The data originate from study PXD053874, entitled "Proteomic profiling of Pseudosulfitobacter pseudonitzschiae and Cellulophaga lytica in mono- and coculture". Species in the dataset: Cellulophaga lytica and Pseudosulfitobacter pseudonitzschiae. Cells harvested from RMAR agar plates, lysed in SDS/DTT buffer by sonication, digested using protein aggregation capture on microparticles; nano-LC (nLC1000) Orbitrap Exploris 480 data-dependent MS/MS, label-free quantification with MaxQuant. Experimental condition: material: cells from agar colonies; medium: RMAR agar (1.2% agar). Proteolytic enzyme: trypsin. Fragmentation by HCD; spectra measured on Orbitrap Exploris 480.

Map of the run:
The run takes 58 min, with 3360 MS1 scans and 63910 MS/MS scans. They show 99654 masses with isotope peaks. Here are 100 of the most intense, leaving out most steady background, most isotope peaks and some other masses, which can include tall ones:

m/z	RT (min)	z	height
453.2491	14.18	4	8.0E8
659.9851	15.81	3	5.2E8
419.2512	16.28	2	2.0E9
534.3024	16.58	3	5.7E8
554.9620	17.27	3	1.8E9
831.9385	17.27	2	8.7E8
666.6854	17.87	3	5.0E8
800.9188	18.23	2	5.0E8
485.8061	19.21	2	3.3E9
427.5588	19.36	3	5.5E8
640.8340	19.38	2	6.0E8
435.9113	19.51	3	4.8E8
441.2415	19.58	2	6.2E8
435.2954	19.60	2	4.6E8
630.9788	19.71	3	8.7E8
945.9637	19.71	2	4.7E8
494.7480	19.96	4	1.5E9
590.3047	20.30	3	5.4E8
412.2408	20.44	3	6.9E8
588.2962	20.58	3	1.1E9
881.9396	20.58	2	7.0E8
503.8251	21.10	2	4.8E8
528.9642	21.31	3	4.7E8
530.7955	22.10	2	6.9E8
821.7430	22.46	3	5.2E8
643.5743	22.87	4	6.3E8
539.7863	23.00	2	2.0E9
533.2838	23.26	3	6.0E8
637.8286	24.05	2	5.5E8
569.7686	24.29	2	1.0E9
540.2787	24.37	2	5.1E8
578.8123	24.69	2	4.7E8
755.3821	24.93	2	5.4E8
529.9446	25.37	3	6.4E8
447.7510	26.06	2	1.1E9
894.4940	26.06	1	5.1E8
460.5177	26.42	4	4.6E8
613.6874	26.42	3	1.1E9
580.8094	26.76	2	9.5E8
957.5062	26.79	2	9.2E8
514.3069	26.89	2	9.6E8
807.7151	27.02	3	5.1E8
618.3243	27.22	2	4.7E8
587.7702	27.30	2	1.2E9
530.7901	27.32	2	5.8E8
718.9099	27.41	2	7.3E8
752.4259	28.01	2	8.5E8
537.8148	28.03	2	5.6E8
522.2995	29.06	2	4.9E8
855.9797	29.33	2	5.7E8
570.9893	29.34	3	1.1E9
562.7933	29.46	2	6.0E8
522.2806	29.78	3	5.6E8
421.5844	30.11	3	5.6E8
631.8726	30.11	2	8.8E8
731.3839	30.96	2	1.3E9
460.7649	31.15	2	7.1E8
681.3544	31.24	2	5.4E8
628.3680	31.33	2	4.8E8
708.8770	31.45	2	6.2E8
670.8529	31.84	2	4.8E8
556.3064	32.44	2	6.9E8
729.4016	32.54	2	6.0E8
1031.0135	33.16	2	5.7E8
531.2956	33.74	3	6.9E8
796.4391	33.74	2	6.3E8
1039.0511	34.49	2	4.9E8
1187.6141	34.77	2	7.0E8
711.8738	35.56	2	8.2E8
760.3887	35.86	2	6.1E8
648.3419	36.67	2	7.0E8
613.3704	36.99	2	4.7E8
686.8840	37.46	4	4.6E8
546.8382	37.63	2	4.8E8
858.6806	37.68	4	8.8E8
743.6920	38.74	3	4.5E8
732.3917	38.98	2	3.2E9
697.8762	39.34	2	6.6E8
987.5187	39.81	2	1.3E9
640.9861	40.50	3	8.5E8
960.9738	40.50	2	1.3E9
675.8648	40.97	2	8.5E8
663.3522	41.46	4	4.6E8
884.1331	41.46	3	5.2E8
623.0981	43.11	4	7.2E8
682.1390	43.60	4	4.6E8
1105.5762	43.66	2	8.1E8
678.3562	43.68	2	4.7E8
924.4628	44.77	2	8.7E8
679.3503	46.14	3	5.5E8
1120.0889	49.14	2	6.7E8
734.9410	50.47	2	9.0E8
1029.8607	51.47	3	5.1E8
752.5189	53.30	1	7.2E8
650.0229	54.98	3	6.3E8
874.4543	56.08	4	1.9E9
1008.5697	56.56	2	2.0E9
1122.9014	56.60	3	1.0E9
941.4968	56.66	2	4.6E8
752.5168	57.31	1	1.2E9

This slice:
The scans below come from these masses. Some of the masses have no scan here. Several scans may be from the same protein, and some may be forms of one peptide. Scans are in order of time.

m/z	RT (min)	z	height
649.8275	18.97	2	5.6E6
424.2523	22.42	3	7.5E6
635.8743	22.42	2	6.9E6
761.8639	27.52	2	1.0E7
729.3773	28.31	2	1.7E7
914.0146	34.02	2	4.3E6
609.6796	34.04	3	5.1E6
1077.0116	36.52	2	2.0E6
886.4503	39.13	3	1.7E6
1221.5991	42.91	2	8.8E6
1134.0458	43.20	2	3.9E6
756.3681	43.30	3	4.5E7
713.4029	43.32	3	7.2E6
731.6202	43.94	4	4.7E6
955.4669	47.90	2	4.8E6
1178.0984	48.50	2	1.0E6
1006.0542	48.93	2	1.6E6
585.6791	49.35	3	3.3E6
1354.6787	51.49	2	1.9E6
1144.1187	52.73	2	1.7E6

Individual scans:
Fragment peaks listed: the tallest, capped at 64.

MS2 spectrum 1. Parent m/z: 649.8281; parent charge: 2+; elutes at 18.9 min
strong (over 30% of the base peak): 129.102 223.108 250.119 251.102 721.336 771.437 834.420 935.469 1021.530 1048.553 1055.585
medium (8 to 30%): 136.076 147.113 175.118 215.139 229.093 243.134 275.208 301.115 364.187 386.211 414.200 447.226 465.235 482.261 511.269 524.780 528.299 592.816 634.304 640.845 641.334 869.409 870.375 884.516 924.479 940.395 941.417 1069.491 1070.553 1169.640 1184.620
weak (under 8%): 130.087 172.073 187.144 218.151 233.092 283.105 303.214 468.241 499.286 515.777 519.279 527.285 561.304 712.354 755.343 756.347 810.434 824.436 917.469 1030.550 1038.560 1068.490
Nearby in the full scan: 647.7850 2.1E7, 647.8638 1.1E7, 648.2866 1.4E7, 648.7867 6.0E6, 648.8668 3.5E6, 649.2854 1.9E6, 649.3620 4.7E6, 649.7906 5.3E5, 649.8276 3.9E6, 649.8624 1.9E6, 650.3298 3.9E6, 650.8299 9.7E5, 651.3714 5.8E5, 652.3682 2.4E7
Annotated peaks: [(147.113, "y(1)+ +K"), (218.151, "y(2)+ +A"), (482.261, "y(4)+ +TY"), (810.434, "y(7)+ +NTL"), (924.479, "y(8)+ +N"), (1021.530, "y(9)+ +P"), (511.269, "y(9)++"), (129.102, "y(1)-H2O+"), (130.087, "y(1)-NH3+"), (364.187, "y(3)-NH3+"), (465.235, "y(4)-NH3+"), (250.119, "a(2)+"), (136.076, "Imm-Y")]
Best candidate: NYPNNTLTYAK (0.90)
Apparently also in the isolation window: IEGNLPLEEKR [z=2] - y(1)+ 175.118, b(2)+ 243.134, y(2)+ 303.214, b(4)+ 414.200, b(5)+ 527.285, y(6)+ 771.437, y(7)+ 884.516, y(9)+ 1055.585, y(10)+ 1184.620

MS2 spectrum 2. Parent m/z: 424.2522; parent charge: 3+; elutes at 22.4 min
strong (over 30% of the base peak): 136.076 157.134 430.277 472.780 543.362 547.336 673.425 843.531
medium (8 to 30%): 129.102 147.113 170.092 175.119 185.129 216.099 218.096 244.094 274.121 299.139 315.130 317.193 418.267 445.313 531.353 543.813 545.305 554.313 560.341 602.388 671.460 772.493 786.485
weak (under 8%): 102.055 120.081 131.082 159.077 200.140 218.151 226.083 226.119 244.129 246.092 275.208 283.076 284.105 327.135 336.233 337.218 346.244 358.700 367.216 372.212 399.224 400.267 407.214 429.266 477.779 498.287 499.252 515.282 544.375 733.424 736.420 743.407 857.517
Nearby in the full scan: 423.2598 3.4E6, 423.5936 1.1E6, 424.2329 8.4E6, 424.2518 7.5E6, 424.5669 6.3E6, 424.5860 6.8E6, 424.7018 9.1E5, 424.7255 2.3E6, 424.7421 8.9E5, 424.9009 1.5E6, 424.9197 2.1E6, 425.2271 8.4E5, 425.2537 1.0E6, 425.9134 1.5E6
Annotated peaks: [(147.113, "y(1)+ +K"), (275.208, "y(2)+ +K"), (346.244, "y(3)+ +A"), (445.313, "y(4)+ +V"), (560.341, "y(5)+ +D"), (673.425, "y(6)+ +L"), (337.218, "y(6)++"), (772.493, "y(7)+ +V"), (843.531, "y(8)+ +A"), (543.813, "y(10)++ +NE"), (185.129, "b(2)+ +AI"), (499.252, "b(5)+ +NEA"), (129.102, "y(1)-H2O+"), (157.134, "a(2)+"), (315.130, "int(NEA)"), (399.224, "int(AVLD)"), (102.055, "Imm-E")]
Best candidate: AINEAVLDVAKK (0.99)

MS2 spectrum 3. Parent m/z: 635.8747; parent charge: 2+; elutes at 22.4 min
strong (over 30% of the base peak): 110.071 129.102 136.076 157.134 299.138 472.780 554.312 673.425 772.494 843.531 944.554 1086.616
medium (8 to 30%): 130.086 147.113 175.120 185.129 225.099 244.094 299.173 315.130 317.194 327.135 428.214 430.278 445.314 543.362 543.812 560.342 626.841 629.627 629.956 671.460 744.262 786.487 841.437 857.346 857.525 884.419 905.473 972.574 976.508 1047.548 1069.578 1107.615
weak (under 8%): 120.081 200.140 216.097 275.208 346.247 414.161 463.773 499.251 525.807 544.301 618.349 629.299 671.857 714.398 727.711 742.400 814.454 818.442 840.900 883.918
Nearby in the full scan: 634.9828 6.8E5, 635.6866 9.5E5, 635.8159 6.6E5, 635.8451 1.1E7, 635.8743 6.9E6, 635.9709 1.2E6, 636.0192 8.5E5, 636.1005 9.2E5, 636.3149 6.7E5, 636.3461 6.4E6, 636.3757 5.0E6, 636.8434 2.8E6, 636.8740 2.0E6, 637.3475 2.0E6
Same neutral mass as scan 2, at another charge and at about the same time. Shared peaks include scan 2's y(2)+, y(3)+, y(4)+, y(5)+, y(6)+, y(7)+, y(8)+ and y(10)++.
Annotated peaks: [(147.113, "y(1)+ +K"), (275.208, "y(2)+ +K"), (346.247, "y(3)+ +A"), (445.314, "y(4)+ +V"), (560.342, "y(5)+ +D"), (673.425, "y(6)+ +L"), (772.494, "y(7)+ +V"), (843.531, "y(8)+ +A"), (972.574, "y(9)+ +E"), (1086.616, "y(10)+ +N"), (543.812, "y(10)++"), (185.129, "b(2)+ +AI"), (299.173, "b(3)+ +N"), (428.214, "b(4)+ +E"), (499.251, "b(5)+ +A"), (129.102, "y(1)-H2O+"), (130.086, "y(1)-NH3+"), (1107.615, "b(11)-NH3+"), (554.312, "b(11)-NH3++"), (157.134, "a(2)+"), (315.130, "int(NEA)")]
Best candidate: AINEAVLDVAKK (0.99)

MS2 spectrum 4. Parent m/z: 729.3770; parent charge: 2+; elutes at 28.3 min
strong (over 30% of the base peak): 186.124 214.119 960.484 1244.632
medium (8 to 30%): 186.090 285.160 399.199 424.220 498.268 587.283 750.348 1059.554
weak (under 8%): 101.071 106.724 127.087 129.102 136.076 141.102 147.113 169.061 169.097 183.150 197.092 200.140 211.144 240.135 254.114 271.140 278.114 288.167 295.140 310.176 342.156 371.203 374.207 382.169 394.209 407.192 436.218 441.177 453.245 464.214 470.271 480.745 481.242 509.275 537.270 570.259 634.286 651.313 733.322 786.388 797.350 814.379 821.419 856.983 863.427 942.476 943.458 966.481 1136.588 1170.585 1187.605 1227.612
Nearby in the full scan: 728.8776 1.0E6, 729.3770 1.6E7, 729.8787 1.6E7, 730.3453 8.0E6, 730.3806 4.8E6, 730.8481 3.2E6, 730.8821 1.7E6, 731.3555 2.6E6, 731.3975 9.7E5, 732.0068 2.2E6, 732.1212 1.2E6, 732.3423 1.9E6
Annotated peaks: [(147.113, "y(1)+ +K"), (310.176, "y(2)+ +Y"), (424.220, "y(3)+ +N"), (587.283, "y(4)+ +Y"), (750.348, "y(5)+ +Y"), (863.427, "y(6)+ +I"), (960.484, "y(7)+ +P"), (480.745, "y(7)++"), (1059.554, "y(8)+ +V"), (1187.605, "y(9)+ +Q"), (1244.632, "y(10)+ +G"), (214.119, "b(2)+ +NV"), (271.140, "b(3)+ +G"), (399.199, "b(4)+ +Q"), (498.268, "b(5)+ +V"), (129.102, "y(1)-H2O+"), (407.192, "y(3)-NH3+"), (570.259, "y(4)-NH3+"), (733.322, "y(5)-NH3+"), (943.458, "y(7)-NH3+"), (1170.585, "y(9)-NH3+"), (1227.612, "y(10)-NH3+"), (197.092, "b(2)-NH3+"), (254.114, "b(3)-NH3+"), (382.169, "b(4)-NH3+"), (481.242, "b(5)-NH3+"), (186.124, "a(2)+"), (371.203, "a(4)+"), (470.271, "a(5)+"), (183.150, "int(PI-CO)"), (211.144, "int(PI)"), (278.114, "int(YN)"), (374.207, "int(PIY)"), (441.177, "int(YYN)"), (537.270, "int(PIYY)"), (651.313, "int(PIYYN)"), (814.379, "int(PIYYNY)"), (101.071, "Imm-Q"), (136.076, "Imm-Y")]
Best candidate: NVGQVPIYYNYK (0.99)

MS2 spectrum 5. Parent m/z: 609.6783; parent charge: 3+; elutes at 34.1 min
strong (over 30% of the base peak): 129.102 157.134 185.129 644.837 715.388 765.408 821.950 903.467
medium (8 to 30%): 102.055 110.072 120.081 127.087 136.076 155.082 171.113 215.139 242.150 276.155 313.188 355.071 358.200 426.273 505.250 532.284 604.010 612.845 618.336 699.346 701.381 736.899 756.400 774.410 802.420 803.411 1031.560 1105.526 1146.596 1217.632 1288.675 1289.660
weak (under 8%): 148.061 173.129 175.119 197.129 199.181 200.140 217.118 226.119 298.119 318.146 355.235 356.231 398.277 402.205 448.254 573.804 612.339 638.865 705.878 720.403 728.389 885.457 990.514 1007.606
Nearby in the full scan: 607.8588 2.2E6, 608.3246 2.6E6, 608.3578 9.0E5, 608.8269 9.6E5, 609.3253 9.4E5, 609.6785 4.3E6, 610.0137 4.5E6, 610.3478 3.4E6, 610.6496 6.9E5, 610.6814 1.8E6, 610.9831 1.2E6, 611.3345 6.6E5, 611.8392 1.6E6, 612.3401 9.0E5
Annotated peaks: [(175.119, "y(1)+ +R"), (505.250, "y(4)+ +GSW"), (618.336, "y(5)+ +L"), (715.388, "y(6)+ +P"), (358.200, "y(6)++"), (802.420, "y(7)+ +S"), (903.467, "y(8)+ +T"), (1031.560, "y(9)+ +K"), (1146.596, "y(10)+ +D"), (573.804, "y(10)++"), (1217.632, "y(11)+ +A"), (1288.675, "y(12)+ +A"), (644.837, "y(12)++"), (701.381, "y(13)++ +L"), (736.899, "y(14)++ +A"), (765.408, "y(15)++ +G"), (821.950, "y(16)++ +I"), (185.129, "b(2)+ +AL"), (355.235, "b(4)+ +IG"), (426.273, "b(5)+ +A"), (885.457, "y(8)-H2O+"), (728.389, "y(14)-NH3++"), (756.400, "y(15)-H2O++"), (1007.606, "b(11)-H2O+"), (157.134, "a(2)+"), (398.277, "a(5)+"), (604.010, "precursor-NH3+++"), (171.113, "int(IG)"), (242.150, "int(IGA)"), (313.188, "int(GALA)")]
Best candidate: ALIGALAADKTSPLGSWR (0.99)

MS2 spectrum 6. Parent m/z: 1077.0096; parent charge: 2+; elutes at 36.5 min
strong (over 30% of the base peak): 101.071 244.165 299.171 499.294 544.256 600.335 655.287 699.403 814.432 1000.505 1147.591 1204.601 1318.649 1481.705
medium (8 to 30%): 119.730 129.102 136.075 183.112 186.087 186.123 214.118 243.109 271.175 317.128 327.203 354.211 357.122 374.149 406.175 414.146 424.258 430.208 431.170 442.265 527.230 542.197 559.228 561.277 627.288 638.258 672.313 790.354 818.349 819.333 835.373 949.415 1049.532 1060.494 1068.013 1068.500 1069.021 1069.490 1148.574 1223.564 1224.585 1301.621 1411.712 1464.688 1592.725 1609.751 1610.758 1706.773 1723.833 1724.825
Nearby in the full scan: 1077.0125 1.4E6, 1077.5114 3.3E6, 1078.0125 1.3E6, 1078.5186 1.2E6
Annotated peaks: [(244.165, "y(2)+ +PK"), (442.265, "y(4)+ +PT"), (499.294, "y(5)+ +G"), (600.335, "y(6)+ +T"), (699.403, "y(7)+ +V"), (814.432, "y(8)+ +D"), (1000.505, "y(9)+ +W"), (1147.591, "y(10)+ +F"), (1204.601, "y(11)+ +G"), (1318.649, "y(12)+ +N"), (1481.705, "y(13)+ +Y"), (1609.751, "y(14)+ +Q"), (1723.833, "y(15)+ +N"), (299.171, "b(3)+ +IGQ"), (430.208, "b(4)+ +M"), (544.256, "b(5)+ +N"), (672.313, "b(6)+ +Q"), (835.373, "b(7)+ +Y"), (949.415, "b(8)+ +N"), (129.102, "y(1)-H2O+"), (327.203, "y(3)-H2O+"), (424.258, "y(4)-H2O+"), (1301.621, "y(12)-NH3+"), (1464.688, "y(13)-NH3+"), (1592.725, "y(14)-NH3+"), (1706.773, "y(15)-NH3+"), (527.230, "b(5)-NH3+"), (655.287, "b(6)-NH3+"), (818.349, "b(7)-NH3+"), (271.175, "a(3)+"), (1068.013, "precursor-H2O++"), (1068.500, "precursor-NH3++"), (186.087, "int(GQ)"), (243.109, "int(NQ)"), (317.128, "int(GQM)"), (374.149, "int(QMN)"), (406.175, "int(NQY)"), (431.170, "int(GQMN)"), (101.071, "Imm-Q"), (136.075, "Imm-Y"), (1610.758, "y(14)+ 13C"), (1724.825, "y(15)+ 13C")]
Best candidate: IGQMNQYNGFWDVTGPTPK (0.99)

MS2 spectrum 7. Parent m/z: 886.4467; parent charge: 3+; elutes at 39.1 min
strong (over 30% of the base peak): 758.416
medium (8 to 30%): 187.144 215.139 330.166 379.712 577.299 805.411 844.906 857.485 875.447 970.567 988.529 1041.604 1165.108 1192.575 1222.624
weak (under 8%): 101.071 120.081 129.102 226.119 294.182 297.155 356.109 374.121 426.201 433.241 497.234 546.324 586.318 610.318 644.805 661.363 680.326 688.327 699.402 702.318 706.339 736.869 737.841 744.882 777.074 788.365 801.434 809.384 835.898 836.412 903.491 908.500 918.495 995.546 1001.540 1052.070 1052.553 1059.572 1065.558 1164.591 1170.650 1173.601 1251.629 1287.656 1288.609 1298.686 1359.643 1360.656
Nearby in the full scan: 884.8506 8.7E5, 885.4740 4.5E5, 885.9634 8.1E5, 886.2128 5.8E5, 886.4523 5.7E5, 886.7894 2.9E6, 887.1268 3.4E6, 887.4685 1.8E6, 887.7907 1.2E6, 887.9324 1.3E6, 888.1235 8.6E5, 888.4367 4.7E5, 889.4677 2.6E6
Annotated peaks: [(294.182, "y(2)+ +FK"), (577.299, "y(5)+ +PGE"), (706.339, "y(6)+ +E"), (805.411, "y(7)+ +V"), (918.495, "y(8)+ +I"), (1065.558, "y(9)+ +F"), (1251.629, "y(11)+ +GE"), (215.139, "b(2)+ +LT"), (586.318, "b(5)+ +NKE"), (699.402, "b(6)+ +L"), (903.491, "b(8)+ +GF"), (1164.591, "b(10)+ +FN"), (129.102, "y(1)-H2O+"), (688.327, "y(6)-H2O+"), (788.365, "b(14)-NH3++"), (187.144, "a(2)+"), (101.071, "Imm-Q"), (120.081, "Imm-F")]
Best candidate: LTNKELGFFNNQGEFIVEPGEFK (0.99)

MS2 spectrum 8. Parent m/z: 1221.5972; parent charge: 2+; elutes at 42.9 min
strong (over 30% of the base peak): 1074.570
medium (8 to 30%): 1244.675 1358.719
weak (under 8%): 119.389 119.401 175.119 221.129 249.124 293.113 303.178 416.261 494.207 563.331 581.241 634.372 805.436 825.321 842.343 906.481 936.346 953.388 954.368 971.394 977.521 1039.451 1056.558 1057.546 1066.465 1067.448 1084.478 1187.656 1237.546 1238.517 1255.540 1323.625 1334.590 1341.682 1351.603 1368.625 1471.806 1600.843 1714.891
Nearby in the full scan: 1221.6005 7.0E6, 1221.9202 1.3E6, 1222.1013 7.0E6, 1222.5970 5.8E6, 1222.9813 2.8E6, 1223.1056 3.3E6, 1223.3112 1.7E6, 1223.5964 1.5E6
Annotated peaks: [(175.119, "y(1)+ +R"), (303.178, "y(2)+ +Q"), (416.261, "y(3)+ +L"), (563.331, "y(4)+ +F"), (634.372, "y(5)+ +A"), (805.436, "y(7)+ +GN"), (906.481, "y(8)+ +T"), (977.521, "y(9)+ +A"), (1074.570, "y(10)+ +P"), (1187.656, "y(11)+ +I"), (1244.675, "y(12)+ +G"), (1358.719, "y(13)+ +N"), (1471.806, "y(14)+ +L"), (1600.843, "y(15)+ +E"), (1714.891, "y(16)+ +N"), (249.124, "b(2)+ +TF"), (494.207, "b(4)+ +MN"), (581.241, "b(5)+ +S"), (842.343, "b(7)+ +FN"), (971.394, "b(8)+ +E"), (1084.478, "b(9)+ +L"), (1255.540, "b(11)+ +NG"), (1368.625, "b(12)+ +I"), (1056.558, "y(10)-H2O+"), (1057.546, "y(10)-NH3+"), (1341.682, "y(13)-NH3+"), (825.321, "b(7)-NH3+"), (953.388, "b(8)-H2O+"), (954.368, "b(8)-NH3+"), (1066.465, "b(9)-H2O+"), (1067.448, "b(9)-NH3+"), (1238.517, "b(11)-NH3+"), (1351.603, "b(12)-NH3+"), (221.129, "a(2)+")]
Best candidate: TFMNSFNELNGIPATGNAFLQR (0.99)

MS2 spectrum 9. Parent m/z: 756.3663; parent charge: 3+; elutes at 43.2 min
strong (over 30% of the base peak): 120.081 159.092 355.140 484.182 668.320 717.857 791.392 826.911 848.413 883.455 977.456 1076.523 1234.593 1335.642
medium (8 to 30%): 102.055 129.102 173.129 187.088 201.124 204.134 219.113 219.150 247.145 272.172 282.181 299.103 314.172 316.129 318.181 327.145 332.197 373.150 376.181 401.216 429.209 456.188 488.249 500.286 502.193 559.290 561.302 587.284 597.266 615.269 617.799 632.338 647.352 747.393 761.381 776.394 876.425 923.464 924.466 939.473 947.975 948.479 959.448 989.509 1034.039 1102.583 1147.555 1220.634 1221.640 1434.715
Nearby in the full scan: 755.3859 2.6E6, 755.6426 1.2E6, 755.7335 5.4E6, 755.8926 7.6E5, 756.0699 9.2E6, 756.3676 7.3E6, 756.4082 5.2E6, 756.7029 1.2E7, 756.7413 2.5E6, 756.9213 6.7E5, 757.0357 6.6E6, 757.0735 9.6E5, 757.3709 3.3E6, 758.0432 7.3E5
Annotated peaks: [(204.134, "y(2)+ +GK"), (376.181, "y(4)+ +GD"), (561.302, "y(6)+ +GK"), (632.338, "y(7)+ +A"), (761.381, "y(8)+ +E"), (848.413, "y(9)+ +S"), (977.456, "y(10)+ +E"), (1076.523, "y(11)+ +V"), (1147.555, "y(12)+ +A"), (1234.593, "y(13)+ +S"), (617.799, "y(13)++"), (1335.642, "y(14)+ +T"), (668.320, "y(14)++"), (1434.715, "y(15)+ +V"), (717.857, "y(15)++"), (791.392, "y(16)++ +F"), (826.911, "y(17)++ +A"), (883.455, "y(18)++ +L"), (947.975, "y(19)++ +E"), (373.150, "b(3)+ +EGW"), (502.193, "b(4)+ +E"), (129.102, "y(1)-H2O+"), (959.448, "y(10)-H2O+"), (355.140, "b(3)-H2O+"), (484.182, "b(4)-H2O+"), (597.266, "b(5)-H2O+"), (102.055, "a(1)+"), (219.113, "int(AF)"), (219.150, "int(FV-CO)"), (247.145, "int(FV)"), (314.172, "int(ELA)"), (316.129, "int(WE)"), (318.181, "int(AFV)"), (332.197, "int(LAF)"), (120.081, "Imm-F"), (159.092, "Imm-W"), (948.479, "y(19)++ 13C")]
Best candidate: EGWELAFVTSAVESEAGKGDGK (0.99)
Apparently also in the isolation window: VTVNFIKNEPSLFEFVEPR [z=3] - b(2)+ 201.124, y(2)+ 272.172, y(3)+ 401.216, y(4)+ 500.286, y(5)+ 647.352, y(6)+ 776.394, y(7)+ 923.464, y(10)+ 1220.634

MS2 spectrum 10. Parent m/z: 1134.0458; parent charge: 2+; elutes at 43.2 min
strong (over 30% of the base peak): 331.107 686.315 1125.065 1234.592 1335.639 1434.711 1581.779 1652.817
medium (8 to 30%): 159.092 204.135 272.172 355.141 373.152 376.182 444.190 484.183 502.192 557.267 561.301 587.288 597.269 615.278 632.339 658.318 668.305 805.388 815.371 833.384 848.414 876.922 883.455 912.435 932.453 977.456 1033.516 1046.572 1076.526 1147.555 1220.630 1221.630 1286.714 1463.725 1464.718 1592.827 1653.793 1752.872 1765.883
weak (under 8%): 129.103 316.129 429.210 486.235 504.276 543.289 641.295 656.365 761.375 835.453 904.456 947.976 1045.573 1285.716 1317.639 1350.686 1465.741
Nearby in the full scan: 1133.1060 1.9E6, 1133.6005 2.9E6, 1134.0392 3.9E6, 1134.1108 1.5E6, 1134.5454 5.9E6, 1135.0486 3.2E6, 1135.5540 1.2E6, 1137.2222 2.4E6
The same neutral mass as scan 9, at another charge and at about the same time. Shared peaks include that scan's y(10)+, y(11)+, y(12)+, y(13)+, y(14)+, y(15)+, y(18)++ and y(19)++.
Annotated peaks: [(204.135, "y(2)+ +GK"), (376.182, "y(4)+ +GD"), (504.276, "y(5)+ +K"), (561.301, "y(6)+ +G"), (632.339, "y(7)+ +A"), (761.375, "y(8)+ +E"), (848.414, "y(9)+ +S"), (977.456, "y(10)+ +E"), (1076.526, "y(11)+ +V"), (1147.555, "y(12)+ +A"), (1234.592, "y(13)+ +S"), (1335.639, "y(14)+ +T"), (1434.711, "y(15)+ +V"), (1581.779, "y(16)+ +F"), (1652.817, "y(17)+ +A"), (1765.883, "y(18)+ +L"), (883.455, "y(18)++"), (947.976, "y(19)++ +E"), (373.152, "b(3)+ +EGW"), (502.192, "b(4)+ +E"), (615.278, "b(5)+ +L"), (686.315, "b(6)+ +A"), (833.384, "b(7)+ +F"), (932.453, "b(8)+ +V"), (129.103, "y(1)-H2O+"), (543.289, "y(6)-H2O+"), (1317.639, "y(14)-H2O+"), (355.141, "b(3)-H2O+"), (484.183, "b(4)-H2O+"), (597.269, "b(5)-H2O+"), (668.305, "b(6)-H2O+"), (815.371, "b(7)-H2O+"), (658.318, "a(6)+"), (805.388, "a(7)+"), (904.456, "a(8)+"), (316.129, "int(WE)"), (486.235, "int(GWEL)"), (159.092, "Imm-W")]
Best candidate: EGWELAFVTSAVESEAGKGDGK (0.99)

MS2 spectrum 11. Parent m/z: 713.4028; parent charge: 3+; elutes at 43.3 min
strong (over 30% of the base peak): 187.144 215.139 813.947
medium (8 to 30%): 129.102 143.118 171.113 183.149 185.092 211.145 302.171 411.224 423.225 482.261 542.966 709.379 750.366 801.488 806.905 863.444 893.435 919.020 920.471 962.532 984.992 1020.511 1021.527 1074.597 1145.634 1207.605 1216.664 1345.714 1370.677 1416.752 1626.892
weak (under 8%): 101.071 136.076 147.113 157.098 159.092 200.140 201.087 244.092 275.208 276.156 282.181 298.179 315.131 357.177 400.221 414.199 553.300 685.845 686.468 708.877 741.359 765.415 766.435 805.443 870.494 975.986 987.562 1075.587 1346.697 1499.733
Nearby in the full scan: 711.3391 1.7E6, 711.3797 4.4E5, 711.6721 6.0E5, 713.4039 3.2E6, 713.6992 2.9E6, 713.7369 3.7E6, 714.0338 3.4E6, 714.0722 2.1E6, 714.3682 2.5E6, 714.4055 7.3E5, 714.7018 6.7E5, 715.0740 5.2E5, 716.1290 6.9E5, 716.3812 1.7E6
Annotated peaks: [(147.113, "y(1)+ +K"), (275.208, "y(2)+ +K"), (801.488, "y(7)+"), (987.562, "y(8)+ +W"), (1074.597, "y(9)+ +S"), (1145.634, "y(10)+ +A"), (1216.664, "y(11)+ +A"), (1345.714, "y(12)+ +E"), (1416.752, "y(13)+ +A"), (708.877, "y(13)++"), (765.415, "y(14)++ +L"), (1626.892, "y(15)+ +P"), (813.947, "y(15)++"), (870.494, "y(16)++ +I"), (919.020, "y(17)++ +P"), (962.532, "y(18)++ +S"), (215.139, "b(2)+ +TL"), (302.171, "b(3)+ +S"), (129.102, "y(1)-H2O+"), (805.443, "y(15)-NH3++"), (187.144, "a(2)+"), (157.098, "int(SP-CO)"), (183.149, "int(PI-CO)"), (185.092, "int(SP)"), (201.087, "int(AE)"), (211.145, "int(PI)"), (282.181, "int(PLA)"), (298.179, "int(LSP)"), (411.224, "int(PLAE)"), (482.261, "int(PLAEA)"), (553.300, "int(PLAEAA)"), (159.092, "Imm-W"), (709.379, "y(13)++ 13C")]
Best candidate: TLSPIPLAEAASWDLNAIKK (0.99)
Apparently also in the isolation window: VAENILEYWKENNIFEK [z=3] - b(2)+ 171.113, y(2)+ 276.156, b(4)+ 414.199, y(3)+ 423.225, y(7)+ 893.435, y(8)+ 1021.527, y(9)+ 1207.605, y(10)+ 1370.677

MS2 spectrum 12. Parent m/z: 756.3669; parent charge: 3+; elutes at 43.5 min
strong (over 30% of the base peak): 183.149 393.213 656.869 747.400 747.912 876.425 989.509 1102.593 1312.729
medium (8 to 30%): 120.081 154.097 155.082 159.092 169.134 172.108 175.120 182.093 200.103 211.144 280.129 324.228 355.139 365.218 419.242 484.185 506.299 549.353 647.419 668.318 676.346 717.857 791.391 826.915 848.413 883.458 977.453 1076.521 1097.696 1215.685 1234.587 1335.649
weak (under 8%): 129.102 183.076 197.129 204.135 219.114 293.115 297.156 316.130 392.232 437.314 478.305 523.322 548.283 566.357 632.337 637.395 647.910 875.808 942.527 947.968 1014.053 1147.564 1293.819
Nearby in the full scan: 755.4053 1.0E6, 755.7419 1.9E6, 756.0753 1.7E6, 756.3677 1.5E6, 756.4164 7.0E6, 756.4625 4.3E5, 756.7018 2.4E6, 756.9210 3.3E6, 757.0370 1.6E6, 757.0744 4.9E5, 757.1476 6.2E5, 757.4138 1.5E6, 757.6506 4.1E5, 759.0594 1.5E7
The same precursor as scan 9 and at about the same time. Recurring here: scan 9's y(13)+, y(14)+, y(14)++, y(15)++, y(16)++, y(17)++, y(18)++ and y(19)++.
Annotated peaks: [(204.135, "y(2)+ +GK"), (632.337, "y(7)+"), (848.413, "y(9)+ +SE"), (977.453, "y(10)+ +E"), (1076.521, "y(11)+ +V"), (1147.564, "y(12)+ +A"), (1234.587, "y(13)+ +S"), (1335.649, "y(14)+ +T"), (668.318, "y(14)++"), (717.857, "y(15)++ +V"), (791.391, "y(16)++ +F"), (826.915, "y(17)++ +A"), (883.458, "y(18)++ +L"), (947.968, "y(19)++ +E"), (129.102, "y(1)-H2O+"), (355.139, "b(3)-H2O+"), (484.185, "b(4)-H2O+"), (120.081, "Imm-F"), (159.092, "Imm-W")]
Best candidate: EGWELAFVTSAVESEAGKGDGK (0.99)
Apparently also in the isolation window: QAPILLEAQEMLR [z=2] - y(1)+ 175.120, b(2)+ 200.103, b(3)+ 297.156, y(3)+ 419.242, b(5)+ 523.322, y(4)+ 548.283, y(5)+ 676.346, y(7)+ 876.425, y(8)+ 989.509, y(9)+ 1102.593, y(10)+ 1215.685, y(11)+ 1312.729

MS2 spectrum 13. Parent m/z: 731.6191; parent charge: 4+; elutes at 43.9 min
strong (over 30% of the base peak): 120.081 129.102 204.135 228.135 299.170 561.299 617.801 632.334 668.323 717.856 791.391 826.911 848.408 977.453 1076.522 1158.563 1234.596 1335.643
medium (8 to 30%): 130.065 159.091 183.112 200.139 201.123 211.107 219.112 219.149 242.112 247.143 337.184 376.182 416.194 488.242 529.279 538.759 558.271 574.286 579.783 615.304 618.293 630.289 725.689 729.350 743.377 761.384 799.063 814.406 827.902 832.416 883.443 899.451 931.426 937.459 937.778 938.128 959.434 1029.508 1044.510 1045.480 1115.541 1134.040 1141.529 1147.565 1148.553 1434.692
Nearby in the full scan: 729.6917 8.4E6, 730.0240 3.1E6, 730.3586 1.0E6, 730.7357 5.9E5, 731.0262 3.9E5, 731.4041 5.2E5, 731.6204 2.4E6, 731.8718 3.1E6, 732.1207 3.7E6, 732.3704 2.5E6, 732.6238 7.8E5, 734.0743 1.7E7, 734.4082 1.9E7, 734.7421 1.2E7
Against scan 12, the neutral mass is about 656.37 Da heavier. Shared peaks include that scan's y(12)+, y(13)+, y(14)+, y(14)++, y(15)++, y(16)++, y(17)++ and y(18)++.
Annotated peaks: [(204.135, "y(2)+ +GK"), (376.182, "y(4)+ +GD"), (561.299, "y(6)+ +GK"), (632.334, "y(7)+ +A"), (761.384, "y(8)+ +E"), (848.408, "y(9)+ +S"), (977.453, "y(10)+ +E"), (1076.522, "y(11)+ +V"), (538.759, "y(11)++"), (1147.565, "y(12)+ +A"), (574.286, "y(12)++"), (1234.596, "y(13)+ +S"), (617.801, "y(13)++"), (1335.643, "y(14)+ +T"), (668.323, "y(14)++"), (1434.692, "y(15)+ +V"), (717.856, "y(15)++"), (791.391, "y(16)++ +F"), (826.911, "y(17)++ +A"), (883.443, "y(18)++ +L"), (1134.040, "y(22)++"), (799.063, "y(23)+++ +K"), (899.451, "y(26)+++ +AMV"), (937.459, "y(27)+++ +N"), (228.135, "b(2)+ +IN"), (299.170, "b(3)+ +A"), (529.279, "b(5)+ +MV"), (1029.508, "b(9)+"), (1158.563, "b(10)+ +E"), (579.783, "b(10)++"), (129.102, "y(1)-H2O+"), (615.304, "y(7)-NH3+"), (743.377, "y(8)-H2O+"), (416.194, "y(9)-NH3++"), (959.434, "y(10)-H2O+"), (211.107, "b(2)-NH3+"), (1141.529, "b(10)-NH3+"), (200.139, "a(2)+"), (183.112, "int(VT-H2O)"), (201.123, "int(VT)"), (219.112, "int(AF)"), (219.149, "int(FV-CO)"), (247.143, "int(FV)"), (120.081, "Imm-F"), (159.091, "Imm-W")]
Best candidate: INAMVKEGWELAFVTSAVESEAGKGDGK (0.99)

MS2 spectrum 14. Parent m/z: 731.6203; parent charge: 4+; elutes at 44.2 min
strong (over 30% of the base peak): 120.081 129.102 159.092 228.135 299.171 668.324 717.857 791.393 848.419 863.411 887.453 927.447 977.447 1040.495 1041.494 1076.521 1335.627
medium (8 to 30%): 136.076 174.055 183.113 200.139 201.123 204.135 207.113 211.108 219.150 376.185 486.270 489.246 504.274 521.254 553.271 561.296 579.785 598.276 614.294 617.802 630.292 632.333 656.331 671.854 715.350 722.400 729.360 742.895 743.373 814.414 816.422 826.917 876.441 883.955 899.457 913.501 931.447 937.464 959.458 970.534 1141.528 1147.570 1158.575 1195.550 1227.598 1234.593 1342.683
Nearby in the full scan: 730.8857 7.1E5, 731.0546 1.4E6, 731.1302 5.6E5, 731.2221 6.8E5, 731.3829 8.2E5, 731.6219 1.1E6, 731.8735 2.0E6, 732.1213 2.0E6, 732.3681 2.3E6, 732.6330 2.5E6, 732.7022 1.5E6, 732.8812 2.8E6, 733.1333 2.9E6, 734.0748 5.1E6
The same precursor as scan 13 and at about the same time. The peaks in common include that scan's y(13)++, y(14)+, y(14)++, y(15)++, y(16)++, y(17)++, y(26)+++ and y(27)+++.
Annotated peaks: [(204.135, "y(2)+ +GK"), (376.185, "y(4)+ +GD"), (504.274, "y(5)+ +K"), (561.296, "y(6)+ +G"), (632.333, "y(7)+ +A"), (848.419, "y(9)+ +SE"), (977.447, "y(10)+ +E"), (1076.521, "y(11)+ +V"), (1147.570, "y(12)+ +A"), (1234.593, "y(13)+ +S"), (617.802, "y(13)++"), (1335.627, "y(14)+ +T"), (668.324, "y(14)++"), (717.857, "y(15)++ +V"), (791.393, "y(16)++ +F"), (826.917, "y(17)++ +A"), (899.457, "y(26)+++"), (937.464, "y(27)+++ +N"), (228.135, "b(2)+ +IN"), (299.171, "b(3)+ +A"), (1158.575, "b(10)+"), (579.785, "b(10)++"), (1342.683, "b(12)+ +LA"), (671.854, "b(12)++"), (129.102, "y(1)-H2O+"), (486.270, "y(5)-H2O+"), (743.373, "y(8)-H2O+"), (959.458, "y(10)-H2O+"), (211.108, "b(2)-NH3+"), (1141.528, "b(10)-NH3+"), (200.139, "a(2)+"), (183.113, "int(VT-H2O)"), (201.123, "int(VT)"), (120.081, "Imm-F"), (159.092, "Imm-W")]
Best candidate: INAMVKEGWELAFVTSAVESEAGKGDGK (0.99)

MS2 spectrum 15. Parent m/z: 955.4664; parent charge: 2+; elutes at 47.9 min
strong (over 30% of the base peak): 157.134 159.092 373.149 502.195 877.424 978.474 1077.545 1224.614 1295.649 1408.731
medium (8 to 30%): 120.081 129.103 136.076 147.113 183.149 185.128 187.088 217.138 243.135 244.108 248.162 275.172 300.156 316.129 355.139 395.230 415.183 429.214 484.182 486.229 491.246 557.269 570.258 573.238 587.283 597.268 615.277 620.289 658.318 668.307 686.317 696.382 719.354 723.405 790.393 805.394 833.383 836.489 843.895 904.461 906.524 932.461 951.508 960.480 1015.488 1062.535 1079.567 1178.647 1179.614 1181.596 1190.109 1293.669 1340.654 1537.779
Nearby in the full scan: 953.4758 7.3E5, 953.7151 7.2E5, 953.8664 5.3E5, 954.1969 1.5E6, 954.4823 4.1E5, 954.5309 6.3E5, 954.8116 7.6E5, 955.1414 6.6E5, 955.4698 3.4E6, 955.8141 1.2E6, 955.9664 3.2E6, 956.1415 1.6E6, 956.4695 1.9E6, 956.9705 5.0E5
Against scan 10, the neutral mass is about 357.16 Da lighter. The peaks in common include that scan's b(3)+, b(4)+, b(5)+, b(6)+, b(7)+ and b(8)+. Moved by the same mass: that scan's y(5)+ to 147.113 (y(1)+ here), y(7)+ to 275.172 (y(3)+ here), y(9)+ to 491.246 (y(5)+ here), y(10)+ to 620.289 (y(6)+ here), y(11)+ to 719.354 (y(7)+ here).
Annotated peaks: [(147.113, "y(1)+ +K"), (275.172, "y(3)+ +AG"), (491.246, "y(5)+ +SE"), (620.289, "y(6)+ +E"), (719.354, "y(7)+ +V"), (790.393, "y(8)+ +A"), (877.424, "y(9)+ +S"), (978.474, "y(10)+ +T"), (1077.545, "y(11)+ +V"), (1224.614, "y(12)+ +F"), (1295.649, "y(13)+ +A"), (1408.731, "y(14)+ +L"), (1537.779, "y(15)+ +E"), (373.149, "b(3)+ +EGW"), (502.195, "b(4)+ +E"), (615.277, "b(5)+ +L"), (686.317, "b(6)+ +A"), (833.383, "b(7)+ +F"), (932.461, "b(8)+ +V"), (129.103, "y(1)-H2O+"), (355.139, "b(3)-H2O+"), (484.182, "b(4)-H2O+"), (597.268, "b(5)-H2O+"), (668.307, "b(6)-H2O+"), (1015.488, "b(9)-H2O+"), (587.283, "a(5)+"), (658.318, "a(6)+"), (805.394, "a(7)+"), (904.461, "a(8)+"), (157.134, "int(LA-CO)"), (185.128, "int(LA)"), (243.135, "int(EL)"), (244.108, "int(GW)"), (300.156, "int(AVE)"), (316.129, "int(WE)"), (429.214, "int(WEL)"), (120.081, "Imm-F"), (159.092, "Imm-W")]
Best candidate: EGWELAFVTSAVESEAGK (0.99)

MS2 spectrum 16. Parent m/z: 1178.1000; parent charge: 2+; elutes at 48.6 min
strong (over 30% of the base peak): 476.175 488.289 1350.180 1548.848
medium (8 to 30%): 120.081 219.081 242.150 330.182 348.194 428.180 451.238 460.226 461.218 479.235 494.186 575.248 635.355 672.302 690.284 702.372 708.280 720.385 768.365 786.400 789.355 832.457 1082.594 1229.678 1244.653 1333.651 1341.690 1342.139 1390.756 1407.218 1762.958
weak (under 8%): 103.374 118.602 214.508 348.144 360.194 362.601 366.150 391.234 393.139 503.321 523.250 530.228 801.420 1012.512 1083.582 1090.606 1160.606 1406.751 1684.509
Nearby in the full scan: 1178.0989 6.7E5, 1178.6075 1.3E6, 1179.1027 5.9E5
Annotated peaks: [(391.234, "y(3)+ +PFK"), (488.289, "y(4)+ +P"), (635.355, "y(5)+ +F"), (1390.756, "y(12)+"), (1548.848, "y(14)+ +GT"), (1762.958, "y(16)+ +DV"), (393.139, "b(3)+ +DYN"), (494.186, "b(4)+ +T"), (708.280, "b(6)+ +VD"), (476.175, "b(4)-H2O+"), (575.248, "b(5)-H2O+"), (690.284, "b(6)-H2O+"), (789.355, "b(7)-H2O+"), (120.081, "Imm-F")]
Best candidate: DYNTVDVGTSTLNNIIFPPFK (0.90)

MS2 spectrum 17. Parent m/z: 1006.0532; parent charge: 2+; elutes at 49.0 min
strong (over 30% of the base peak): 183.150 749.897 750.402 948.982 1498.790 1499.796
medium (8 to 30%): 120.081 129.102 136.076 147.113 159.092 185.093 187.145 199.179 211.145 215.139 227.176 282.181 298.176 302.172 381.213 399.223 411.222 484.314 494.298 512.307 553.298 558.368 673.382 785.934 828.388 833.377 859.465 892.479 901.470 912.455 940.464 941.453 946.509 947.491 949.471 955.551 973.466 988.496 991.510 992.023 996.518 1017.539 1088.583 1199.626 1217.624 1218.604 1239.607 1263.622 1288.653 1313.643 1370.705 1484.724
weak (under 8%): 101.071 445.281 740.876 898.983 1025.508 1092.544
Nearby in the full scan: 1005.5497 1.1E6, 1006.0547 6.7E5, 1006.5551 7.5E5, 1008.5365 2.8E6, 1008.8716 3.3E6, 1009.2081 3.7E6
Annotated peaks: [(147.113, "y(1)+ +K"), (445.281, "y(4)+ +NAI"), (558.368, "y(5)+ +L"), (673.382, "y(6)+ +D"), (859.465, "y(7)+ +W"), (946.509, "y(8)+ +S"), (1017.539, "y(9)+ +A"), (1088.583, "y(10)+ +A"), (1217.624, "y(11)+ +E"), (1288.653, "y(12)+ +A"), (1498.790, "y(14)+ +PL"), (749.897, "y(14)++"), (215.139, "b(2)+ +TL"), (302.172, "b(3)+ +S"), (399.223, "b(4)+ +P"), (512.307, "b(5)+ +I"), (129.102, "y(1)-H2O+"), (1199.626, "y(11)-H2O+"), (381.213, "b(4)-H2O+"), (494.298, "b(5)-H2O+"), (187.145, "a(2)+"), (484.314, "a(5)+"), (282.181, "int(PLA)"), (298.176, "int(LSP)"), (411.222, "int(PLAE)"), (553.298, "int(PLAEAA)"), (159.092, "Imm-W"), (750.402, "y(14)++ 13C"), (1499.796, "y(14)+ 13C")]
Best candidate: TLSPIPLAEAASWDLNAIK at M+1 (0.99)

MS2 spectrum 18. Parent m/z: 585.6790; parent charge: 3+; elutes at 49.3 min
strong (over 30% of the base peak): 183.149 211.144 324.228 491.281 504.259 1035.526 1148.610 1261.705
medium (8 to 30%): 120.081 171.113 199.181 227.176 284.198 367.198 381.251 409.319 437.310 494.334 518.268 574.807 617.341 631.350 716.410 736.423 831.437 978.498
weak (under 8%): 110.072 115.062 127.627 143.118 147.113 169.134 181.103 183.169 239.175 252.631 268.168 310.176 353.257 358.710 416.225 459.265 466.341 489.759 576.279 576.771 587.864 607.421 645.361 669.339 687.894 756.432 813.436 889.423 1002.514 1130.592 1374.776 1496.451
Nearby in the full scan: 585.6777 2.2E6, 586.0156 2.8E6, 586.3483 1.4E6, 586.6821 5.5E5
Annotated peaks: [(147.113, "y(1)+ +K"), (310.176, "y(2)+ +Y"), (367.198, "y(3)+ +G"), (504.259, "y(4)+ +H"), (252.631, "y(4)++"), (617.341, "y(5)+ +I"), (716.410, "y(6)+ +V"), (358.710, "y(6)++"), (831.437, "y(7)+ +D"), (416.225, "y(7)++"), (978.498, "y(8)+ +F"), (489.759, "y(8)++"), (1035.526, "y(9)+ +G"), (518.268, "y(9)++"), (1148.610, "y(10)+ +I"), (574.807, "y(10)++"), (1261.705, "y(11)+ +I"), (631.350, "y(11)++"), (1374.776, "y(12)+ +L"), (687.894, "y(12)++"), (736.423, "y(13)++ +P"), (491.281, "y(13)+++"), (171.113, "b(2)+ +LG"), (284.198, "b(3)+ +I"), (381.251, "b(4)+ +P"), (494.334, "b(5)+ +L"), (607.421, "b(6)+ +I"), (813.436, "y(7)-H2O+"), (1130.592, "y(10)-H2O+"), (143.118, "a(2)+"), (353.257, "a(4)+"), (466.341, "a(5)+"), (183.149, "int(IP-CO)"), (199.181, "int(LI-CO)"), (211.144, "int(IP)"), (227.176, "int(LI)"), (268.168, "int(GIP)"), (324.228, "int(IPL)"), (437.310, "int(IPLI)"), (110.072, "Imm-H"), (120.081, "Imm-F")]
Best candidate: LGIPLIIGFDVIHGYK (0.99)

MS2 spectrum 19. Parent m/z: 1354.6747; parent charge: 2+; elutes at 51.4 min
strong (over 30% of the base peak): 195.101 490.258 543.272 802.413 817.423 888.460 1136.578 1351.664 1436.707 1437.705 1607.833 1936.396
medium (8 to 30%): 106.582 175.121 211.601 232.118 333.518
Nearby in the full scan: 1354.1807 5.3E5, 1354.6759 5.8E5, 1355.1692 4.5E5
Annotated peaks: [(175.121, "y(1)+ +R"), (490.258, "y(4)+ +DIS"), (817.423, "y(7)+ +PMV"), (888.460, "y(8)+ +A"), (1136.578, "y(10)+ +TF"), (1436.707, "y(12)+ +NW"), (543.272, "b(6)+"), (1437.705, "y(12)+ 13C")]
Best candidate: SAEIAALESSAAGINWTFAPMVDISR at M+1 (0.85)

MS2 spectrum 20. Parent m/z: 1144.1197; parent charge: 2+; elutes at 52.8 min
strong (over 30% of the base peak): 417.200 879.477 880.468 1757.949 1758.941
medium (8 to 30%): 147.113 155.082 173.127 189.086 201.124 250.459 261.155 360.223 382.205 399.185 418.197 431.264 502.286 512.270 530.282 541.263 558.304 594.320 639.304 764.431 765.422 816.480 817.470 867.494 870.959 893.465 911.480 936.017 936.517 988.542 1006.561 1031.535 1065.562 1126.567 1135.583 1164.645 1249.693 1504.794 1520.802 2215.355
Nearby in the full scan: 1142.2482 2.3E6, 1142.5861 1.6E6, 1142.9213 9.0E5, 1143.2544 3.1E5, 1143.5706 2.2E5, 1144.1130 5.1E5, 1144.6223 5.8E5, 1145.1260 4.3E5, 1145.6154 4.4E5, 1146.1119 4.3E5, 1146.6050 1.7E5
Annotated peaks: [(147.113, "y(1)+ +K"), (261.155, "y(2)+ +N"), (360.223, "y(3)+ +V"), (431.264, "y(4)+ +A"), (594.320, "y(5)+ +Y"), (764.431, "y(7)+ +AV"), (893.465, "y(8)+ +E"), (1006.561, "y(9)+ +L"), (1504.794, "y(13)+"), (1757.949, "y(16)+ +PGV"), (879.477, "y(16)++"), (936.017, "y(17)++ +L"), (189.086, "b(2)+ +TS"), (417.200, "b(4)+ +LD"), (530.282, "b(5)+ +L"), (911.480, "b(9)+"), (988.542, "y(9)-H2O+"), (870.959, "y(16)-NH3++"), (399.185, "b(4)-H2O+"), (512.270, "b(5)-H2O+"), (765.422, "b(8)-H2O+"), (502.286, "a(5)+"), (1135.583, "precursor-NH3++"), (155.082, "int(PG)"), (173.127, "int(SL-CO)"), (201.124, "int(SL)"), (382.205, "int(PGVQ)"), (1758.941, "y(16)+ 13C")]
Best candidate: TSLDLPGVQQELLEAVYAVNK (0.99)

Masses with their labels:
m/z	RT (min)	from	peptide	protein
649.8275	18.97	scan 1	NYPNNTLTYAK	Periplasmic beta-glucosidase (F0RF50)
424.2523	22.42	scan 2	AINEAVLDVAKK	Periplasmic beta-glucosidase (F0RF50)
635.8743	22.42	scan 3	AINEAVLDVAKK	Periplasmic beta-glucosidase (F0RF50)
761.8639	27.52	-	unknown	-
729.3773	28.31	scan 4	NVGQVPIYYNYK	Periplasmic beta-glucosidase (F0RF50)
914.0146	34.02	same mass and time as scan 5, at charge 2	ALIGALAADKTSPLGSWR	Periplasmic beta-glucosidase (F0RF50)
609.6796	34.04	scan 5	ALIGALAADKTSPLGSWR	Periplasmic beta-glucosidase (F0RF50)
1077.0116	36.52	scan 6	IGQMNQYNGFWDVTGPTPK	Periplasmic beta-glucosidase (F0RF50)
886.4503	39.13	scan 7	LTNKELGFFNNQGEFIVEPGEFK	Periplasmic beta-glucosidase (F0RF50)
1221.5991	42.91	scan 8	TFMNSFNELNGIPATGNAFLQR	Periplasmic beta-glucosidase (F0RF50)
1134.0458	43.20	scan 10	EGWELAFVTSAVESEAGKGDGK	DUF4177 domain-containing protein (F0RDP8)
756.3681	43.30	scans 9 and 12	EGWELAFVTSAVESEAGKGDGK	DUF4177 domain-containing protein (F0RDP8)
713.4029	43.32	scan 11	TLSPIPLAEAASWDLNAIKK	Periplasmic beta-glucosidase (F0RF50)
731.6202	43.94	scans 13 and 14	INAMVKEGWELAFVTSAVESEAGKGDGK	DUF4177 domain-containing protein (F0RDP8)
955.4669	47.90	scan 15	EGWELAFVTSAVESEAGK	DUF4177 domain-containing protein (F0RDP8)
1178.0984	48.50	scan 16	DYNTVDVGTSTLNNIIFPPFK	Periplasmic beta-glucosidase (F0RF50)
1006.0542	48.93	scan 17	TLSPIPLAEAASWDLNAIK at M+1	Periplasmic beta-glucosidase (F0RF50)
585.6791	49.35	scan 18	LGIPLIIGFDVIHGYK	Periplasmic beta-glucosidase (F0RF50)
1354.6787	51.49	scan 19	SAEIAALESSAAGINWTFAPMVDISR at M+1	Periplasmic beta-glucosidase (F0RF50)
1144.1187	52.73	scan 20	TSLDLPGVQQELLEAVYAVNK	Periplasmic beta-glucosidase (F0RF50)

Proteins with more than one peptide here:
- Scans 1, 2, 3, 4, 5, 6, 7, 8, 11, 16, 17, 18, 19 and 20: 13 peptides of Periplasmic beta-glucosidase (Celly_3249, F0RF50). These scans cover residues 51-69, 110-171, 229-249, 258-279, 387-398, 420-437, 454-464, 520-540, 599-610 and 719-741 of its 758 residues.
- Scans 9, 10, 12, 13, 14 and 15: 3 peptides of DUF4177 domain-containing protein (Celly_1987, F0RDP8). These scans cover residues 108-135 of its 147 residues.